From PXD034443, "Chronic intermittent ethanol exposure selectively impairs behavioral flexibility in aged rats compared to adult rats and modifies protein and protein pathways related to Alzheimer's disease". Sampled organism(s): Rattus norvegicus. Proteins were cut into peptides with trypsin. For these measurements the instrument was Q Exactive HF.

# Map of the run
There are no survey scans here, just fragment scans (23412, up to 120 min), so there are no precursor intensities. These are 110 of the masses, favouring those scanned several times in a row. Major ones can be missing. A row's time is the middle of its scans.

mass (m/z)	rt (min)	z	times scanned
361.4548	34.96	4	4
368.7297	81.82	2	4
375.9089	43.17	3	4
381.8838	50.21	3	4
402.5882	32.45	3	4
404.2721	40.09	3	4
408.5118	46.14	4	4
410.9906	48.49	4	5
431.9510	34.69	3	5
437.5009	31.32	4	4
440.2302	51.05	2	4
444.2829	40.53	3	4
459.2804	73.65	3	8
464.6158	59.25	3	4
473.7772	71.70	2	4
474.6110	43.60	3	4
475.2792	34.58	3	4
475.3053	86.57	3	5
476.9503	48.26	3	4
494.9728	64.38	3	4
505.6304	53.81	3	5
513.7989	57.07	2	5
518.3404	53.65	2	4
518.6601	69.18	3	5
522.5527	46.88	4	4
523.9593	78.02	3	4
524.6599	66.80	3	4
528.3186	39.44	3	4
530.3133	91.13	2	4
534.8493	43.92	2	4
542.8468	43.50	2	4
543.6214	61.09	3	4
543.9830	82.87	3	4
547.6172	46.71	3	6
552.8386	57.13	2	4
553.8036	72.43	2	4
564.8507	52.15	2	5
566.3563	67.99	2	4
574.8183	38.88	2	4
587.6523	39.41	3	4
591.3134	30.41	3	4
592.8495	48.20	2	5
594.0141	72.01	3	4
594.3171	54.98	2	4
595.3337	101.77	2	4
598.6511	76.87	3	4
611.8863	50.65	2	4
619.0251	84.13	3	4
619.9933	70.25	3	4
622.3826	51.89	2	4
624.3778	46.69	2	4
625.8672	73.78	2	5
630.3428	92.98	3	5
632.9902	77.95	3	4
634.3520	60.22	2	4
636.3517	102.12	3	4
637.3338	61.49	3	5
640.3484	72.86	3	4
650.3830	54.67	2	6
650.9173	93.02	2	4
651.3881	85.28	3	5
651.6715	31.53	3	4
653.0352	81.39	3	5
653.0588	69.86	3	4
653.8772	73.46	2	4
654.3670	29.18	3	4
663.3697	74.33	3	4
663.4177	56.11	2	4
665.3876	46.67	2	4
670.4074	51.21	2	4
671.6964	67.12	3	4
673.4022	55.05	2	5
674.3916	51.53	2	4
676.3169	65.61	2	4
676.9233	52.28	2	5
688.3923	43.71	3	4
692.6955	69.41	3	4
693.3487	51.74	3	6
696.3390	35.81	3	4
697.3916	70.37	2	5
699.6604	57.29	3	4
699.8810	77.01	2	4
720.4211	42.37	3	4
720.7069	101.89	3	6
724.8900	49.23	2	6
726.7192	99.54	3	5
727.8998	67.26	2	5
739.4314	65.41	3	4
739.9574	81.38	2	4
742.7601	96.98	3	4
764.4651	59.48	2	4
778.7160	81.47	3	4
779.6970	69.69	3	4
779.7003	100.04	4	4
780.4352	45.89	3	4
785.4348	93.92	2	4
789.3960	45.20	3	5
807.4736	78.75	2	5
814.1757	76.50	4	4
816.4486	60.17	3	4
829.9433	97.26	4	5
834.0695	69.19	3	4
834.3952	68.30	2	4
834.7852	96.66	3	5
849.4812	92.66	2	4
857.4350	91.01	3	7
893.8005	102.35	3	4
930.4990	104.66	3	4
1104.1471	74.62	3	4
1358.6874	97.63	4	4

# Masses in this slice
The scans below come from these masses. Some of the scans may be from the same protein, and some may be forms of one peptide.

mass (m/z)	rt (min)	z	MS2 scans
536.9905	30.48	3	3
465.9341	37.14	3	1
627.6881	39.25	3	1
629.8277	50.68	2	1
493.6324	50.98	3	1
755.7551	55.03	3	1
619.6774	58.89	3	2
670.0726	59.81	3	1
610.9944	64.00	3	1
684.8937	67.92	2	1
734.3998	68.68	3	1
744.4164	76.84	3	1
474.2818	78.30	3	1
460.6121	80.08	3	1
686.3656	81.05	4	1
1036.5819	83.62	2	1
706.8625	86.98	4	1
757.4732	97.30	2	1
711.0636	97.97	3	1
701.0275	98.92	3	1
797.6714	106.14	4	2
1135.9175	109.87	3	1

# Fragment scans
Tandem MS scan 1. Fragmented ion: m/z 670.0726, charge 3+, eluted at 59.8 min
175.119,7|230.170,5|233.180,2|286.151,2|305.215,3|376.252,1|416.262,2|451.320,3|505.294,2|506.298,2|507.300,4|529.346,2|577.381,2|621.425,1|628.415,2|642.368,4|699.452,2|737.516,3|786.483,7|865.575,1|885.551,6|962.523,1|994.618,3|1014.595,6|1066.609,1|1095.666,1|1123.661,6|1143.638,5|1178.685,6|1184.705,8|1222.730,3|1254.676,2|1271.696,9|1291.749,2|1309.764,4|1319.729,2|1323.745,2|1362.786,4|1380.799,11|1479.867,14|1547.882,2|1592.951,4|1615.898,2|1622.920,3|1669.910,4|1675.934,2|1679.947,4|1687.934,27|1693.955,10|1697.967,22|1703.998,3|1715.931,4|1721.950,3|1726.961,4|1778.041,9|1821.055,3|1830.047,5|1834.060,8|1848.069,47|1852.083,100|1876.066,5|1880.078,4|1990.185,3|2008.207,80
Proposed sequence: (tmtpro)-K(tmtpro)QEEVSAVIIQR [98%]
Assignments: 2008.207 -> p, 1479.867 -> b8, 1380.799 -> b7, 1271.696 -> y11, 175.119 -> y1, 786.483 -> y7, 885.551 -> y8, 1123.661 -> b4, 1014.595 -> y9, 1143.638 -> y10, 1592.951 -> b9, 1309.764 -> b6, 1362.786 -> b7-H2O, 1222.730 -> b5, 737.516 -> b1, 305.215 -> whole tag, 994.618 -> b3, 529.346 -> y4, 1291.749 -> b6-H2O, 699.452 -> y6, 416.262 -> y3, 286.151 -> y2-NH3, 628.415 -> y5, 1254.676 -> y11-NH3, 1095.666 -> a4, 865.575 -> b2

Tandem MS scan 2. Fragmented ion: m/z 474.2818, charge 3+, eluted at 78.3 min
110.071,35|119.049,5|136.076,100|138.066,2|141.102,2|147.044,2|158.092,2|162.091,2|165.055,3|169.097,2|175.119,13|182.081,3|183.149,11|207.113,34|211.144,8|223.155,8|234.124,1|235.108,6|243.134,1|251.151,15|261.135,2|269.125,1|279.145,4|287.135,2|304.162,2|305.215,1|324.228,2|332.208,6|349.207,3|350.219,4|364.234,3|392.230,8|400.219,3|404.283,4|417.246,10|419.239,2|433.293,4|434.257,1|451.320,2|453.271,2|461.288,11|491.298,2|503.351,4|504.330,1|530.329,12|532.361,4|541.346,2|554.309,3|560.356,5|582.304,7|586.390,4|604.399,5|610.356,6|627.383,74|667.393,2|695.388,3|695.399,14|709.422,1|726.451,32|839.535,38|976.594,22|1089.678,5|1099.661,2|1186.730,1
Proposed sequence: (tmtpro)-QPPVDEK(tmtpro) [70%]
Assignments: 627.383 -> b3, 726.451 -> b4, 530.329 -> b2, 610.356 -> b3-NH3, 695.388 -> y3, 451.320 -> y1, 305.215 -> whole tag, 709.422 -> b4-NH3

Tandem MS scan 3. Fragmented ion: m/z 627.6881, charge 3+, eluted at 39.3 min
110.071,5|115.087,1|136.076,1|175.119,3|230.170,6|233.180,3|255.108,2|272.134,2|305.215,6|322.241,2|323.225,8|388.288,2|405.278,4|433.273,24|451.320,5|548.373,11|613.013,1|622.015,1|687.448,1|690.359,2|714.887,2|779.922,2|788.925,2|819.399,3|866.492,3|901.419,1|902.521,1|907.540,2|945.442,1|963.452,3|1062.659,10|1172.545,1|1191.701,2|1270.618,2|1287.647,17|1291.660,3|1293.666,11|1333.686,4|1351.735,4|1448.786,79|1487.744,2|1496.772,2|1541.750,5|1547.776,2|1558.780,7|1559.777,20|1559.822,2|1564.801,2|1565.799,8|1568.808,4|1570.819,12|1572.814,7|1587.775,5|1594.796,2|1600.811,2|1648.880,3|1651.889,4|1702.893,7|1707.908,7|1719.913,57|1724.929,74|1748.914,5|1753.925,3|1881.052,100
Proposed sequence: (tmtpro)-QPC(cam)EGSLTRPK(tmtpro) [99%]
Assignments: 1881.052 -> p, 1448.786 -> y10, 433.273 -> b1, 548.373 -> y2, 1062.659 -> y7, 305.215 -> whole tag, 451.320 -> y1, 1333.686 -> b9, 405.278 -> a1, 1351.735 -> y9, 819.399 -> b4, 963.452 -> b6, 690.359 -> b3, 1191.701 -> y8, 687.448 -> y3-NH3, 945.442 -> b6-H2O, 622.015 -> p-NH3^3

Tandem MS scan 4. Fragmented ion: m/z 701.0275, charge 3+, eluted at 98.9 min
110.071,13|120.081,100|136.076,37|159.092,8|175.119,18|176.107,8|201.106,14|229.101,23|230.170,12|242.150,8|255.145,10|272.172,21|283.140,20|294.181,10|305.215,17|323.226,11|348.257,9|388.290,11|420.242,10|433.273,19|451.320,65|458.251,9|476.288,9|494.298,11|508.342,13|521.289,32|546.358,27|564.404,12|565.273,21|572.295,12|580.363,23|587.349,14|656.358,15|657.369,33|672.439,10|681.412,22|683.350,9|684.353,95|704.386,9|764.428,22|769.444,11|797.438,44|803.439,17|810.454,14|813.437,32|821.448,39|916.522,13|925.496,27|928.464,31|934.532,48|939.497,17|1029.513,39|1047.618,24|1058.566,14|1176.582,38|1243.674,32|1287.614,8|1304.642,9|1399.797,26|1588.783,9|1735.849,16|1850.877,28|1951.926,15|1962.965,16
Proposed sequence: (tmtpro)-DTYLQFTDLQNWPR [99%]
Assignments: 120.081 -> immonium F, 684.353 -> b3, 797.438 -> b4, 1029.513 -> y8, 1176.582 -> y9, 136.076 -> immonium Y, 521.289 -> b2, 813.437 -> y6, 928.464 -> y7, 925.496 -> b5, 272.172 -> y2, 175.119 -> y1, 305.215 -> whole tag, 656.358 -> a3, 572.295 -> y4, 769.444 -> a4, 420.242 -> b1, 255.145 -> y2-NH3, 1304.642 -> y10, 458.251 -> y3, 159.092 -> immonium W, 242.150 -> internal-LQ, 1287.614 -> y10-NH3

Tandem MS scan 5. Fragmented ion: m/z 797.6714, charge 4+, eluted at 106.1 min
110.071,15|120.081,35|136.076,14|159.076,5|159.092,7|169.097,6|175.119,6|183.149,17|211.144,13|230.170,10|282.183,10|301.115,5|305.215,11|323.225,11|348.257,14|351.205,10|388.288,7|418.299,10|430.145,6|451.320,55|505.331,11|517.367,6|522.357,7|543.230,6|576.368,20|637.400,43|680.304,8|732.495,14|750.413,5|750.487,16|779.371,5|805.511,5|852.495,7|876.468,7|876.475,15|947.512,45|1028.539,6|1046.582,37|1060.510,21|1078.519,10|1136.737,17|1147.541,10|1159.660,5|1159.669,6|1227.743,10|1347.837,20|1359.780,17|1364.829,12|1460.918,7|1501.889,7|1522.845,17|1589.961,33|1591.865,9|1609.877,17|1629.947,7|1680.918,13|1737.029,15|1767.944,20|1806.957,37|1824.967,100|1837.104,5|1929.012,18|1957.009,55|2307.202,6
Proposed sequence: none found

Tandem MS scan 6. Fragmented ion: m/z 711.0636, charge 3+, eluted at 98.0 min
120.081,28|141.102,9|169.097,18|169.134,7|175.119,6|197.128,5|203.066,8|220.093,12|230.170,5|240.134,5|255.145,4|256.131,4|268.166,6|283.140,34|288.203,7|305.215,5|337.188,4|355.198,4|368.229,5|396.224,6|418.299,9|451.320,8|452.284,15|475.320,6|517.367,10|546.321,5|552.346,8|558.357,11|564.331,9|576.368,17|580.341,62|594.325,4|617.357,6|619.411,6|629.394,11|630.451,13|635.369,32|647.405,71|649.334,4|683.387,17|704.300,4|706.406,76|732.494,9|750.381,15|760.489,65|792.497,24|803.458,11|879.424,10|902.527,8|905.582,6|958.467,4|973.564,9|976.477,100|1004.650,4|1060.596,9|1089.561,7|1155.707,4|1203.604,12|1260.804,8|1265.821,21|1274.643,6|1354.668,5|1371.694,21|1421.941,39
Proposed sequence: (tmtpro)-GLTAIPANLPETMTEIR [98%]
Assignments: 976.477 -> y8, 647.405 -> b4, 760.489 -> b5, 283.140 -> internal-PAN, 1371.694 -> y12, 576.368 -> b3, 750.381 -> y6, 1203.604 -> y10, 558.357 -> b3-H2O, 629.394 -> b4-H2O, 879.424 -> y7, 732.494 -> a5, 288.203 -> y2, 1089.561 -> y9, 396.224 -> internal-IPAN, 175.119 -> y1, 475.320 -> b2, 1274.643 -> y11, 619.411 -> a4, 305.215 -> whole tag, 1354.668 -> y12-NH3, 1155.707 -> b9, 649.334 -> y5, 958.467 -> y8-H2O

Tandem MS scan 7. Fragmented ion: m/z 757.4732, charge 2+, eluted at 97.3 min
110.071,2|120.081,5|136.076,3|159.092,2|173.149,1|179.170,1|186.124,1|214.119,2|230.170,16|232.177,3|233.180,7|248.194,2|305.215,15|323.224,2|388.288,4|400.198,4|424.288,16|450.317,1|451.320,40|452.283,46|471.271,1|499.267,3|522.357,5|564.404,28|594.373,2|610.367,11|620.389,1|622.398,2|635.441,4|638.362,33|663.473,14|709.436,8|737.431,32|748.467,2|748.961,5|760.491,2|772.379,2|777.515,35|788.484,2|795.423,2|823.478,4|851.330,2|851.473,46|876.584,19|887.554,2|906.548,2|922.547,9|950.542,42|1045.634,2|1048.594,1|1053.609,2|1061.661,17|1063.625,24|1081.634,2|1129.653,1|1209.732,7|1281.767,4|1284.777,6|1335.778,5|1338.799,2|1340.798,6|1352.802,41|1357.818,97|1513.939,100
Proposed sequence: (tmtpro)-FWVNVIK(tmtpro) [99%]
Assignments: 1513.939 -> p, 452.283 -> b1, 851.473 -> b4, 950.542 -> b5, 451.320 -> y1, 777.515 -> y4, 638.362 -> b2, 737.431 -> b3, 564.404 -> y2, 1063.625 -> b6, 876.584 -> y5, 424.288 -> a1, 305.215 -> whole tag, 663.473 -> y3, 610.367 -> a2, 922.547 -> a5, 709.436 -> a3, 748.961 -> p-NH3^2, 120.081 -> immonium F, 400.198 -> internal-WVN, 823.478 -> a4, 499.267 -> internal-WVNV, 760.491 -> y4-NH3, 214.119 -> internal-VN, 159.092 -> immonium W, 748.467 -> p-H2O^2, 186.124 -> internal-VN-CO

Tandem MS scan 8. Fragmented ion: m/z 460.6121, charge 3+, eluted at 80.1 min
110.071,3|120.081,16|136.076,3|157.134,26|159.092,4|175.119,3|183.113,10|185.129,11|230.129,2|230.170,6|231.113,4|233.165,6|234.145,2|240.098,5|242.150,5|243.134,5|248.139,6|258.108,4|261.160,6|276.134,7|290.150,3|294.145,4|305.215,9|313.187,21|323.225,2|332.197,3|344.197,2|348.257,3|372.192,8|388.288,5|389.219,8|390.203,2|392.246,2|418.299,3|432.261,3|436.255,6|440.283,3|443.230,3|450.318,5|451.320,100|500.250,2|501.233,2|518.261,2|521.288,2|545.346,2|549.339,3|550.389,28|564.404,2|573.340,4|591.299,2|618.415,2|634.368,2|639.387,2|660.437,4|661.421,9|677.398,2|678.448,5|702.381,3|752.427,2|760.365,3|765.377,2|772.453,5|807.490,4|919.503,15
Proposed sequence: ALQFLEQVK(tmtpro) [99%]
Assignments: 451.320 -> y1, 550.389 -> y2, 157.134 -> a2, 313.187 -> b3, 120.081 -> immonium F, 185.129 -> b2, 305.215 -> whole tag, 661.421 -> y3-NH3, 389.219 -> internal-LQF, 372.192 -> internal-FLE-H2O, 276.134 -> internal-QF, 248.139 -> internal-QF-CO, 233.165 -> internal-FL-CO, 261.160 -> internal-FL, 240.098 -> internal-EQ-H2O, 242.150 -> internal-LQ, 243.134 -> internal-LE, 678.448 -> y3, 258.108 -> internal-EQ, 807.490 -> y4, 573.340 -> b5, 660.437 -> y3-H2O, 702.381 -> b6, 443.230 -> b4-NH3, 518.261 -> internal-QFLE, 545.346 -> a5, 390.203 -> internal-FLE

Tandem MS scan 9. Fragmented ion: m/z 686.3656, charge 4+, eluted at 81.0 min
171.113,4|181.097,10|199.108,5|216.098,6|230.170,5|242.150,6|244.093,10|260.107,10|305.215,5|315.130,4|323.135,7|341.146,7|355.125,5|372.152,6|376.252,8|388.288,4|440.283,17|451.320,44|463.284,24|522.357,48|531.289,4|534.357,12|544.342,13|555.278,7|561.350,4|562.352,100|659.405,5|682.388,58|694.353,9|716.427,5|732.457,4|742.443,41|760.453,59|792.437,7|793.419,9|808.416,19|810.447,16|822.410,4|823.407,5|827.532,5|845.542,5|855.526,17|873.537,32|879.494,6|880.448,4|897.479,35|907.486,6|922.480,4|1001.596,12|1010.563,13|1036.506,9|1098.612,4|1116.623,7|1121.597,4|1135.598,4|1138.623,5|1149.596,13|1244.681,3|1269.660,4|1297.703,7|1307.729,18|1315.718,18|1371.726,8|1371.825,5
Proposed sequence: (tmtpro)-ASVPTIQDQASAMQLSQC(cam)AK(tmtpro) [99%]
Assignments: 562.352 -> b3, 760.453 -> b5, 682.388 -> y3, 522.357 -> y2, 451.320 -> y1, 742.443 -> b5-H2O, 897.479 -> y5, 873.537 -> b6, 463.284 -> b2, 1315.718 -> b10, 855.526 -> b6-H2O, 810.447 -> y4, 1010.563 -> y6, 544.342 -> b3-H2O, 534.357 -> a3, 1001.596 -> b7, 244.093 -> internal-QD, 181.097 -> internal-PT-H2O, 260.107 -> internal-MQ, 793.419 -> y4-NH3, 376.252 -> b1, 1371.726 -> p^2, 555.278 -> internal-PTIQD, 792.437 -> y4-H2O, 1297.703 -> b10-H2O, 1116.623 -> b8, 216.098 -> internal-SQ, 242.150 -> internal-IQ, 372.152 -> internal-QDQ, 305.215 -> whole tag, 659.405 -> b4, 1138.623 -> y7, 199.108 -> internal-PT, 845.542 -> a6, 732.457 -> a5, 880.448 -> y5-NH3, 171.113 -> internal-PT-CO, 315.130 -> internal-DQA, 1098.612 -> b8-H2O, 1121.597 -> y7-NH3, 1269.660 -> y8, 1244.681 -> b9

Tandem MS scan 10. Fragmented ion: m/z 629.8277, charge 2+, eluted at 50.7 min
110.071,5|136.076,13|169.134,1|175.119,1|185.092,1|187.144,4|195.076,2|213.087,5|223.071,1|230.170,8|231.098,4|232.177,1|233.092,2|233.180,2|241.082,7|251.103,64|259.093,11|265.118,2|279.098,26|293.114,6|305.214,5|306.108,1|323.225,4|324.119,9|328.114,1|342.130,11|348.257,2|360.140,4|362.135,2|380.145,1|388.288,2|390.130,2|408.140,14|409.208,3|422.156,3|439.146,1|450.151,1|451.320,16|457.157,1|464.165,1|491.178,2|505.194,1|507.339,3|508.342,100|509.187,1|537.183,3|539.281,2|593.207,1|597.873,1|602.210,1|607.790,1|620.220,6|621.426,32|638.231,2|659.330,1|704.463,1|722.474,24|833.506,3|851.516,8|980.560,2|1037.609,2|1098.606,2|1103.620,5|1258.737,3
Proposed sequence: DYEETIGK(tmtpro) [99%]
Assignments: 508.342 -> y2, 251.103 -> a2, 621.426 -> y3, 279.098 -> b2, 722.474 -> y4, 451.320 -> y1, 408.140 -> b3, 136.076 -> immonium Y, 342.130 -> internal-EET-H2O, 259.093 -> internal-EE, 851.516 -> y5, 241.082 -> internal-EE-H2O, 293.114 -> internal-YE, 620.220 -> b5-H2O, 213.087 -> internal-ET-H2O, 305.214 -> whole tag, 231.098 -> internal-ET, 360.140 -> internal-EET, 537.183 -> b4, 833.506 -> y5-H2O, 422.156 -> internal-YEE, 265.118 -> internal-YE-CO, 390.130 -> b3-H2O, 980.560 -> y6, 638.231 -> b5, 509.187 -> a4, 380.145 -> a3, 704.463 -> y4-H2O

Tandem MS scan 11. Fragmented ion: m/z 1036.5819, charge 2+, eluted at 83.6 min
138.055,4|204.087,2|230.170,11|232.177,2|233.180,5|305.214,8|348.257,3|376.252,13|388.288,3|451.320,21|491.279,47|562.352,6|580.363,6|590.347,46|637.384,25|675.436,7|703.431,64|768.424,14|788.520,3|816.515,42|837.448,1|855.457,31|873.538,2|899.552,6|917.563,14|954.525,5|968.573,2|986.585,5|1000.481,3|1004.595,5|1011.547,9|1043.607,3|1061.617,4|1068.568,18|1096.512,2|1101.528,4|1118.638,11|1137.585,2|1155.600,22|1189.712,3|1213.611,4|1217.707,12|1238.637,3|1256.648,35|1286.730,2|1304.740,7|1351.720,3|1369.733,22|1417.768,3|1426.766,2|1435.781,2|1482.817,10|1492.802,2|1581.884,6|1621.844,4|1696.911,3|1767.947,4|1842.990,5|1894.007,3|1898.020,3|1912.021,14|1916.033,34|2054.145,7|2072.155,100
Proposed sequence: (tmtpro)-ADVIITSGGVSMGEK(tmtpro) [99%]
Assignments: 2072.155 -> p, 703.431 -> b4, 491.279 -> b2, 590.347 -> b3, 816.515 -> b5, 1256.648 -> y10, 855.457 -> y5, 637.384 -> y3, 1155.600 -> y9, 1369.733 -> y11, 451.320 -> y1, 1068.568 -> y8, 917.563 -> b6, 768.424 -> y4, 376.252 -> b1, 1217.707 -> b10, 1118.638 -> b9, 1482.817 -> y12, 1011.547 -> y7, 305.214 -> whole tag, 675.436 -> a4, 1304.740 -> b11, 1581.884 -> y13, 562.352 -> a3, 580.363 -> y2, 899.552 -> b6-H2O, 954.525 -> y6, 986.585 -> b7-H2O, 1004.595 -> b7, 1621.844 -> b14, 1061.617 -> b8, 348.257 -> a1, 1696.911 -> y14, 788.520 -> a5, 1417.768 -> b12-H2O, 1238.637 -> y10-H2O, 1189.712 -> a10, 1043.607 -> b8-H2O, 1351.720 -> y11-H2O, 1286.730 -> b11-H2O, 1435.781 -> b12, 1492.802 -> b13, 1137.585 -> y9-H2O, 837.448 -> y5-H2O

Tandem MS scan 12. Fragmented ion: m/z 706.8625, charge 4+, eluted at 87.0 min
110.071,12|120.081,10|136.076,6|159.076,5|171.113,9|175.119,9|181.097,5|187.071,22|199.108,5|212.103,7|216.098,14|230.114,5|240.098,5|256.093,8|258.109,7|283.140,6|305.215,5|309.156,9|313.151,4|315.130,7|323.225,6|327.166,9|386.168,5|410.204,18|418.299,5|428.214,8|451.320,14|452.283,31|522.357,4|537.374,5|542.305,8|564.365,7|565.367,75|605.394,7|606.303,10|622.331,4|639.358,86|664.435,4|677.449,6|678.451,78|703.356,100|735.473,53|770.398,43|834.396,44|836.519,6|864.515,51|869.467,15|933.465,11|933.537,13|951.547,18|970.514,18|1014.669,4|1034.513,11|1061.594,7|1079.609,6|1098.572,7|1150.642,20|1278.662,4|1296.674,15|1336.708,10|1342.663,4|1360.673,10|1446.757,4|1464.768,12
Proposed sequence: (tmtpro)-FIIGESQAGEQPTQTVMPGQVM(ox)R [99%]
Assignments: 703.356 -> y6, 639.358 -> y6-CH4SO, 678.451 -> b3, 565.367 -> b2, 735.473 -> b4, 864.515 -> b5, 834.396 -> y7, 770.398 -> y7-CH4SO, 452.283 -> b1, 187.071 -> internal-GE, 1150.642 -> b8, 970.514 -> y9-CH4SO, 951.547 -> b6, 869.467 -> y8-CH4SO, 1296.674 -> y12-CH4SO, 216.098 -> internal-SQ, 933.537 -> b6-H2O, 1464.768 -> b11, 1034.513 -> y9, 933.465 -> y8, 1336.708 -> b10, 1360.673 -> y12, 606.303 -> y5, 120.081 -> immonium F, 327.166 -> internal-QPT, 171.113 -> internal-IG, 175.119 -> y1, 309.156 -> internal-QPT-H2O, 542.305 -> y5-CH4SO, 428.214 -> internal-PTQT, 1061.594 -> b7-H2O, 258.109 -> internal-EQ, 1098.572 -> y10-CH4SO, 315.130 -> internal-GEQ, 212.103 -> internal-TQ-H2O, 1079.609 -> b7, 836.519 -> a5, 283.140 -> internal-PGQ, 230.114 -> internal-TQ, 537.374 -> a2, 305.215 -> whole tag, 159.076 -> internal-GE-CO, 181.097 -> internal-PT-H2O, 386.168 -> internal-QAGE, 199.108 -> internal-PT, 240.098 -> internal-EQ-H2O, 1342.663 -> y12-H2O, 1446.757 -> b11-H2O

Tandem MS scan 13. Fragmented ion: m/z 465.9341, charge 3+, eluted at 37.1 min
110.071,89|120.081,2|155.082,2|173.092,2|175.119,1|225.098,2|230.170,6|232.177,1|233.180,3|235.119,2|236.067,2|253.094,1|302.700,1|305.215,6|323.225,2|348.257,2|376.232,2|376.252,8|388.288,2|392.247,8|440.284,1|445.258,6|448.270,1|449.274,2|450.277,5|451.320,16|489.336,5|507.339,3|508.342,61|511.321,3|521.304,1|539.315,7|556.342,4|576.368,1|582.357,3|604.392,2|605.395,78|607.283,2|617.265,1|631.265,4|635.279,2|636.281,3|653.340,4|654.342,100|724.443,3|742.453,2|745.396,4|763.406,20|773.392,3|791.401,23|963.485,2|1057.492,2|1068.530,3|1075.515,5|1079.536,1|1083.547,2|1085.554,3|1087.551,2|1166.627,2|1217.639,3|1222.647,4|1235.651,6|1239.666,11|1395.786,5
Proposed sequence: (tmtpro)-SFDHPGK(tmtpro) [99%]
Assignments: 654.342 -> b3, 110.071 -> immonium H, 605.395 -> y3, 508.342 -> y2, 791.401 -> b4, 763.406 -> a4, 451.320 -> y1, 392.247 -> b1, 539.315 -> b2, 305.215 -> whole tag, 1395.786 -> p, 724.443 -> y4-H2O, 511.321 -> a2, 773.392 -> b4-H2O, 225.098 -> internal-DH-CO, 120.081 -> immonium F, 155.082 -> internal-PG, 742.453 -> y4, 235.119 -> internal-HP, 253.094 -> internal-DH, 521.304 -> b2-H2O

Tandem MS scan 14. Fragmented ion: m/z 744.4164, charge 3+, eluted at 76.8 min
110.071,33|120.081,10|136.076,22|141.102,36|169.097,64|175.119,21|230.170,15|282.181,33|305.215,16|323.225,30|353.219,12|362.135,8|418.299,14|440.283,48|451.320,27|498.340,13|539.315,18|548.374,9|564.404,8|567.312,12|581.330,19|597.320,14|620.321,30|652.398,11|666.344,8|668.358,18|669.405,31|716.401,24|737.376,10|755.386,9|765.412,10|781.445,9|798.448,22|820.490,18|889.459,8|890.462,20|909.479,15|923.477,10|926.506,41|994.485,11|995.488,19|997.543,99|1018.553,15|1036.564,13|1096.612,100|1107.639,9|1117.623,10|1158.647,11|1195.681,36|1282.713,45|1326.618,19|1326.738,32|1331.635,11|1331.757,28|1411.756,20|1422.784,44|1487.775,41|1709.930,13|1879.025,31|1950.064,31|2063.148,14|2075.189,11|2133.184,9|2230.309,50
Proposed sequence: (tmtpro)-PALAYESVVAQEGNPILR [99%]
Assignments: 1096.612 -> y10, 997.543 -> y9, 1282.713 -> y12, 926.506 -> y8, 1195.681 -> y11, 669.405 -> y6, 136.076 -> immonium Y, 798.448 -> y7, 175.119 -> y1, 1411.756 -> y13, 820.490 -> b5, 305.215 -> whole tag, 1018.553 -> b7-H2O, 909.479 -> y8-NH3, 1036.564 -> b7, 498.340 -> y4, 1117.623 -> b8-H2O

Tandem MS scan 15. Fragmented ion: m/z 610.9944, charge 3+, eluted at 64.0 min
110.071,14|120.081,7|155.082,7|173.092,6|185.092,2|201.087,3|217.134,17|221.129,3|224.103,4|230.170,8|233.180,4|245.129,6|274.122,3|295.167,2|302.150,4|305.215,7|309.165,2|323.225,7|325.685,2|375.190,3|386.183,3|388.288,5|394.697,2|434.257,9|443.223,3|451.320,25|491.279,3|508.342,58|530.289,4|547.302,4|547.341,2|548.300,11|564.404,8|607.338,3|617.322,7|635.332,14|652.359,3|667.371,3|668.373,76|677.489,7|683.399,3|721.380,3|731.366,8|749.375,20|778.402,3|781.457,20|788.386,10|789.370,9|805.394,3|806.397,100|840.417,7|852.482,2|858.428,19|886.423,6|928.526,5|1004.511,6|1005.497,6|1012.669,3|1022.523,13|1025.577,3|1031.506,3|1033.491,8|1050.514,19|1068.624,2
Proposed sequence: (tmtpro)-EGGSNGPFLC(cam)GK(tmtpro) [99%]
Assignments: 806.397 -> b6, 668.373 -> y3, 508.342 -> y2, 451.320 -> y1, 749.375 -> b5, 781.457 -> y4, 1050.514 -> b8, 217.134 -> internal-PF-CO, 635.332 -> b4, 1022.523 -> a8, 548.300 -> b3, 788.386 -> b6-H2O, 434.257 -> b1, 789.370 -> b6-NH3, 1033.491 -> b8-NH3, 731.366 -> b5-H2O, 305.215 -> whole tag, 120.081 -> immonium F, 155.082 -> internal-GP, 617.322 -> b4-H2O, 886.423 -> b7-NH3, 245.129 -> internal-PF, 928.526 -> y5, 302.150 -> internal-GPF, 530.289 -> b3-H2O, 778.402 -> a6, 491.279 -> b2, 1025.577 -> y6, 274.122 -> internal-LC(cam), 607.338 -> a4, 721.380 -> a5

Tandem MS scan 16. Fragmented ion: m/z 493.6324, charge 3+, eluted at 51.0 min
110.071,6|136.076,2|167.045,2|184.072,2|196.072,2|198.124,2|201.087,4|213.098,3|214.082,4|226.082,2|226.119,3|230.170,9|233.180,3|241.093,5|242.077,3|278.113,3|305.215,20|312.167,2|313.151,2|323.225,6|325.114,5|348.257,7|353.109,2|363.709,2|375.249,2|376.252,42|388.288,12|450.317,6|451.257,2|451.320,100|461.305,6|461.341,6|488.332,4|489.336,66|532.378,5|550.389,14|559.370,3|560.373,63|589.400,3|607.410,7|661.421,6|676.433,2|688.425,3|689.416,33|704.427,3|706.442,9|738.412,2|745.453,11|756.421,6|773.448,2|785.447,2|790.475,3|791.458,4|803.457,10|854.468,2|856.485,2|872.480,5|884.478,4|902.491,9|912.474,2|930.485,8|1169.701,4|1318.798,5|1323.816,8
Proposed sequence: (tmtpro)-ALAENS(-h2o)GVK(tmtpro) [90%]
Assignments: 451.320 -> y1, 489.336 -> b2, 560.373 -> b3, 376.252 -> b1, 689.416 -> b4, 305.215 -> whole tag, 550.389 -> y2, 803.457 -> b5, 902.491 -> y6-NH3, 607.410 -> y3, 348.257 -> a1, 661.421 -> a4, 461.341 -> a2, 241.093 -> internal-NS(-h2o)G, 872.480 -> b6, 532.378 -> a3, 201.087 -> internal-AE, 790.475 -> y5, 226.119 -> internal-S(-h2o)GV, 589.400 -> y3-H2O, 676.433 -> y4, 854.468 -> b6-H2O, 773.448 -> y5-NH3, 184.072 -> internal-NS(-h2o), 785.447 -> b5-H2O, 451.257 -> y6-H2O^2, 912.474 -> b7-NH3

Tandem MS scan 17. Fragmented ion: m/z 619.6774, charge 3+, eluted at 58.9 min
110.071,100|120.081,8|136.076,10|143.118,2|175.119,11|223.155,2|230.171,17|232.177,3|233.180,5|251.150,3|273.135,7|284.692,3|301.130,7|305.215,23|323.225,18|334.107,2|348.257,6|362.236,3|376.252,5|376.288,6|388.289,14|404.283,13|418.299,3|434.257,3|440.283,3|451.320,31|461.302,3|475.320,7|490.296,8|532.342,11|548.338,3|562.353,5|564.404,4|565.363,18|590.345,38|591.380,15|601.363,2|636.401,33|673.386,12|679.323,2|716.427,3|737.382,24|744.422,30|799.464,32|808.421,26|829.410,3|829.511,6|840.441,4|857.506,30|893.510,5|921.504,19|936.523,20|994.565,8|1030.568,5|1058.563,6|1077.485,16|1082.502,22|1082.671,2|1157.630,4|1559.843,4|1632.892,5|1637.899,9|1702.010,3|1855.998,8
Proposed sequence: (tmtpro)-VADM(ox)ALHYANK(tmtpro) [99%]
Assignments: 110.071 -> immonium H, 590.345 -> b3, 636.401 -> y3, 799.464 -> y4, 451.320 -> y1, 744.422 -> b5-CH4SO, 857.506 -> b6-CH4SO, 808.421 -> b5, 737.382 -> b4, 305.215 -> whole tag, 936.523 -> y5, 921.504 -> b6, 565.363 -> y2, 404.283 -> b1, 673.386 -> b4-CH4SO, 136.076 -> immonium Y, 994.565 -> b7-CH4SO, 301.130 -> internal-HY, 273.135 -> internal-HY-CO, 475.320 -> b2, 1058.563 -> b7, 376.288 -> a1, 562.353 -> a3, 893.510 -> a6, 1030.568 -> a7, 1157.630 -> b8-CH4SO, 251.150 -> internal-LH, 548.338 -> y2-NH3, 223.155 -> internal-LH-CO, 334.107 -> internal-ADM(ox)

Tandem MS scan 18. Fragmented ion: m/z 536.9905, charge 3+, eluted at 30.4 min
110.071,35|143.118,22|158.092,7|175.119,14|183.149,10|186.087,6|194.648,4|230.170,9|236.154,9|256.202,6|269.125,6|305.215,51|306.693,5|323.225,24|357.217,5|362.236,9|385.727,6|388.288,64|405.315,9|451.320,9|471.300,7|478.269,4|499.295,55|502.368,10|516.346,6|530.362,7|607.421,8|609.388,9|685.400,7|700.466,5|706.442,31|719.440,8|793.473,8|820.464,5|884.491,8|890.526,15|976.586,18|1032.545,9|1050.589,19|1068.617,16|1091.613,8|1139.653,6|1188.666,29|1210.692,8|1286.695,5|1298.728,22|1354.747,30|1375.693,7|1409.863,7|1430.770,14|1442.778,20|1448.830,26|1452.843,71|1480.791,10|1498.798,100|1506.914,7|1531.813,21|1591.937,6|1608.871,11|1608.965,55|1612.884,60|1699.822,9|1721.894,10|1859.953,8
Proposed sequence: NATK(tmtpro)PSPASK(tmtpro) [90%]
Assignments: 1608.965 -> p, 305.215 -> whole tag, 706.442 -> y4, 890.526 -> y6, 451.320 -> y1, 609.388 -> y3, 719.440 -> b4, 793.473 -> y5, 158.092 -> a2, 186.087 -> b2, 269.125 -> b3-H2O

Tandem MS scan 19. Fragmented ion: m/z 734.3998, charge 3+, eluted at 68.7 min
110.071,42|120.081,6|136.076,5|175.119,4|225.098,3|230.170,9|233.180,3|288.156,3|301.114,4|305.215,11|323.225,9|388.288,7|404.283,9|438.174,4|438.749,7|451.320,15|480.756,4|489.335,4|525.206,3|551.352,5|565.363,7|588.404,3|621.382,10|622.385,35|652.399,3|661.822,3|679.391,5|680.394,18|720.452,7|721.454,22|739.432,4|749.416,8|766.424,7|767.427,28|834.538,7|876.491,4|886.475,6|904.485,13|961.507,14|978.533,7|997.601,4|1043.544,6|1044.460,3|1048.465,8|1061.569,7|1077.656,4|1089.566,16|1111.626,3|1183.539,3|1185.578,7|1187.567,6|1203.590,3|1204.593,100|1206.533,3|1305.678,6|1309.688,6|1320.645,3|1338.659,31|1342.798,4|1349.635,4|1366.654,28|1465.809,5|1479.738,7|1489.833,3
Proposed sequence: (tmtpro)-VFESHGQDYLVGNK(tmtpro) [99%]
Assignments: 1204.593 -> b8, 110.071 -> immonium H, 622.385 -> y3, 767.427 -> b4, 721.454 -> y4, 680.394 -> b3, 1089.566 -> b7, 451.320 -> y1, 961.507 -> b6, 904.485 -> b5, 305.215 -> whole tag, 404.283 -> b1, 749.416 -> b4-H2O, 834.538 -> y5, 565.363 -> y2, 1061.569 -> a7, 120.081 -> immonium F, 886.475 -> b5-H2O, 1187.567 -> b8-NH3, 136.076 -> immonium Y, 551.352 -> b2, 1349.635 -> b9-H2O, 301.114 -> internal-GQD, 997.601 -> y6, 438.174 -> internal-HGQD, 876.491 -> a5, 739.432 -> a4, 652.399 -> a3, 225.098 -> internal-SH

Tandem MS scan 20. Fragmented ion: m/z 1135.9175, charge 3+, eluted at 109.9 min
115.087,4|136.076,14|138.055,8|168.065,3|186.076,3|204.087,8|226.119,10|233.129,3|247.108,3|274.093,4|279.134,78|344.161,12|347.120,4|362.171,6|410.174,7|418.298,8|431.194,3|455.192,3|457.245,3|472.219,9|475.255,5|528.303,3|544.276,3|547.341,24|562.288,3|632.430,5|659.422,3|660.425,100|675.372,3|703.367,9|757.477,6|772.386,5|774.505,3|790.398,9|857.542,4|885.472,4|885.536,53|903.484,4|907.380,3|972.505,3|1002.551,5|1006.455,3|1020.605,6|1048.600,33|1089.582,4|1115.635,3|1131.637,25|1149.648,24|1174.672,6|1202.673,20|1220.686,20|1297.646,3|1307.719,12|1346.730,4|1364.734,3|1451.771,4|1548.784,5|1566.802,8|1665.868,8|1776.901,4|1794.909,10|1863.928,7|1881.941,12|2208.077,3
Proposed sequence: (tmtpro)-LELPQYTASGSDVESPYTLIDSLVLMPY [99%]
Assignments: 660.425 -> b3, 279.134 -> y2, 885.536 -> b5, 1048.600 -> b6, 1131.637 -> b7-H2O, 547.341 -> b2, 1149.648 -> b7, 1202.673 -> b8-H2O, 1220.686 -> b8, 136.076 -> immonium Y, 1881.941 -> b15, 1307.719 -> b9, 344.161 -> internal-PYT-H2O, 226.119 -> internal-PQ, 1794.909 -> b14, 703.367 -> internal-PYTLID, 418.298 -> b1, 1665.868 -> b13, 1566.802 -> b12, 410.174 -> y3, 1863.928 -> b15-H2O, 362.171 -> internal-PYT, 1020.605 -> a6, 757.477 -> b4, 632.430 -> a3, 475.255 -> internal-PYTL, 1548.784 -> b12-H2O, 1451.771 -> b11, 347.120 -> internal-SGSD, 857.542 -> a5, 1776.901 -> b14-H2O, 1346.730 -> b10-H2O, 1364.734 -> b10

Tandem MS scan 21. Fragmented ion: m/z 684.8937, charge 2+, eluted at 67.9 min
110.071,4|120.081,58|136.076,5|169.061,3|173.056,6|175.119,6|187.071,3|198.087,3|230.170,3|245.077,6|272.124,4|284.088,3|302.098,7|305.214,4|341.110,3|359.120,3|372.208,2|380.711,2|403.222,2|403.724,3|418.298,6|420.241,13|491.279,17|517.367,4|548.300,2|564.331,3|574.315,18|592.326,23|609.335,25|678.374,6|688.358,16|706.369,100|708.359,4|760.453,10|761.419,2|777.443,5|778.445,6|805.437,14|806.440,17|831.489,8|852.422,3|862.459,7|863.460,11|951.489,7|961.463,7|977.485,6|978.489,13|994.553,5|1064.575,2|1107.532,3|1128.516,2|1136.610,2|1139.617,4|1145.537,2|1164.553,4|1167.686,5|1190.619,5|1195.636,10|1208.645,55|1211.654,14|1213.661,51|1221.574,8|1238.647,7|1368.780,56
Proposed sequence: (tmtpro)-LVQDAYLSR [80%]
Assignments: 1368.780 -> p, 609.335 -> y5, 760.453 -> b4, 831.489 -> b5, 951.489 -> y8, 175.119 -> y1, 418.298 -> b1, 994.553 -> b6, 136.076 -> immonium Y, 305.214 -> whole tag, 517.367 -> b2, 852.422 -> y7

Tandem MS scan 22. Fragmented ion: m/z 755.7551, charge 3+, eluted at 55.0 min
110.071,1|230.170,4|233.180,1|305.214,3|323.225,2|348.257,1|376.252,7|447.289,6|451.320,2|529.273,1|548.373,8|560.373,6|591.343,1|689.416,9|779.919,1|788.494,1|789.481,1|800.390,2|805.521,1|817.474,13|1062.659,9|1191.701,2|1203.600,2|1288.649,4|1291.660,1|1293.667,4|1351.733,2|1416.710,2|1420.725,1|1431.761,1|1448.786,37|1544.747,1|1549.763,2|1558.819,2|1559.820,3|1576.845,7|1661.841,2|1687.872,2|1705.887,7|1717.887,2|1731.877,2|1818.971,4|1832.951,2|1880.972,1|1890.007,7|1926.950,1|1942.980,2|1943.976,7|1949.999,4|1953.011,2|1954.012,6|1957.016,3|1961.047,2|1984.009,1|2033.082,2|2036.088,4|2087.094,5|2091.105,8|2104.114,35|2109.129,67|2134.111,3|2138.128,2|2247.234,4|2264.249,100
Relative to scan 3, the neutral mass is about 384.20 Da heavier. Shared peaks include that scan's y1, y2, y7, y8, y9 and y10. Shifted by that mass: scan 3's b1 to 817.474 (b5 here), b4 to 1203.600 (b8 here), b9 to 1717.887 (b13 here).
Proposed sequence: (tmtpro)-AALEQPC(cam)EGSLTRPK(tmtpro) [99%]
Assignments: 1448.786 -> y10, 817.474 -> b5, 1062.659 -> y7, 689.416 -> b4, 548.373 -> y2, 1576.845 -> y11, 1705.887 -> y12, 376.252 -> b1, 1890.007 -> y14, 560.373 -> b3, 447.289 -> b2, 1818.971 -> y13, 1559.820 -> y11-NH3, 305.214 -> whole tag, 1351.733 -> y9, 1717.887 -> b13, 1191.701 -> y8, 1687.872 -> y12-H2O, 451.320 -> y1, 1203.600 -> b8, 348.257 -> a1, 789.481 -> a5, 779.919 -> y11-H2O^2, 805.521 -> y4, 788.494 -> y4-NH3, 1431.761 -> y10-NH3, 1544.747 -> b12-NH3

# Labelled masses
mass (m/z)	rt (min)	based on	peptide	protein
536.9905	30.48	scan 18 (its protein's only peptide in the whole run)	NATK(tmtpro)PSPASK(tmtpro)	Sfxn5 (rests on one peptide)
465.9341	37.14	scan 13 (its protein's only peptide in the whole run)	(tmtpro)-SFDHPGK(tmtpro)	Pank4 (rests on one peptide)
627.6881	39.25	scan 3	(tmtpro)-QPC(cam)EGSLTRPK(tmtpro)	Cplx2
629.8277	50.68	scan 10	DYEETIGK(tmtpro)	Aldh7a1
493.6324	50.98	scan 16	(tmtpro)-ALAENS(-h2o)GVK(tmtpro)	Cct8
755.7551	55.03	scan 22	(tmtpro)-AALEQPC(cam)EGSLTRPK(tmtpro)	Cplx2
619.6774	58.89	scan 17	(tmtpro)-VADM(ox)ALHYANK(tmtpro)	Cct8
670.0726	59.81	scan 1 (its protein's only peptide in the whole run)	(tmtpro)-K(tmtpro)QEEVSAVIIQR	Scn1a (rests on one peptide)
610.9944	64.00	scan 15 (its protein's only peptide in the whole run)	(tmtpro)-EGGSNGPFLC(cam)GK(tmtpro)	Galns (rests on one peptide)
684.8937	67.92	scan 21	(tmtpro)-LVQDAYLSR (uncertain)	Plxna1, if the peptide is right
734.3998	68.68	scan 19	(tmtpro)-VFESHGQDYLVGNK(tmtpro)	Gsta6
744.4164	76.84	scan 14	(tmtpro)-PALAYESVVAQEGNPILR	Plxna1
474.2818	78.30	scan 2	(tmtpro)-QPPVDEK(tmtpro) (uncertain)	Gsta6, if the peptide is right
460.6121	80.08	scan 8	ALQFLEQVK(tmtpro)	Cct6a
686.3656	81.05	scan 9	(tmtpro)-ASVPTIQDQASAMQLSQC(cam)AK(tmtpro)	Tln1
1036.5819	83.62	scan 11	(tmtpro)-ADVIITSGGVSMGEK(tmtpro)	Gphn
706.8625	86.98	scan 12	(tmtpro)-FIIGESQAGEQPTQTVMPGQVM(ox)R	Gphn
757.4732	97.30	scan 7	(tmtpro)-FWVNVIK(tmtpro)	Plxna1
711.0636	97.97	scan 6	(tmtpro)-GLTAIPANLPETMTEIR	Slit1
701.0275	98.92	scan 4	(tmtpro)-DTYLQFTDLQNWPR	Slit1
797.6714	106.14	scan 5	unknown	-
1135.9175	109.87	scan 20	(tmtpro)-LELPQYTASGSDVESPYTLIDSLVLMPY	Lamb1

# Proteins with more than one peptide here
- Scans 3 and 22: 2 peptides of Complexin-2 (Cplx2, P84087). These scans cover residues 84-98 of its 134 residues.
- Scans 4 and 6: 2 peptides of Slit homolog 1 protein (Slit1, O88279). These scans cover residues 299-315 and 1171-1184 of its 1531 residues.
- Scans 7 and 14: 2 peptides of Plexin-A1 (Plxna1, A0A8I6AGW9). These scans cover residues 570-587 and 1848-1854 of its 1995 residues. Scan 21 may belong here too.
- Scans 11 and 12: 2 peptides of Gephyrin (Gphn, Q03555). These scans cover residues 420-442 and 597-611 of its 768 residues.
- Scans 16 and 17: 2 peptides of T-complex protein 1 subunit theta (Cct8, D4ACB8). These scans cover residues 297-307 and 451-459 of its 548 residues.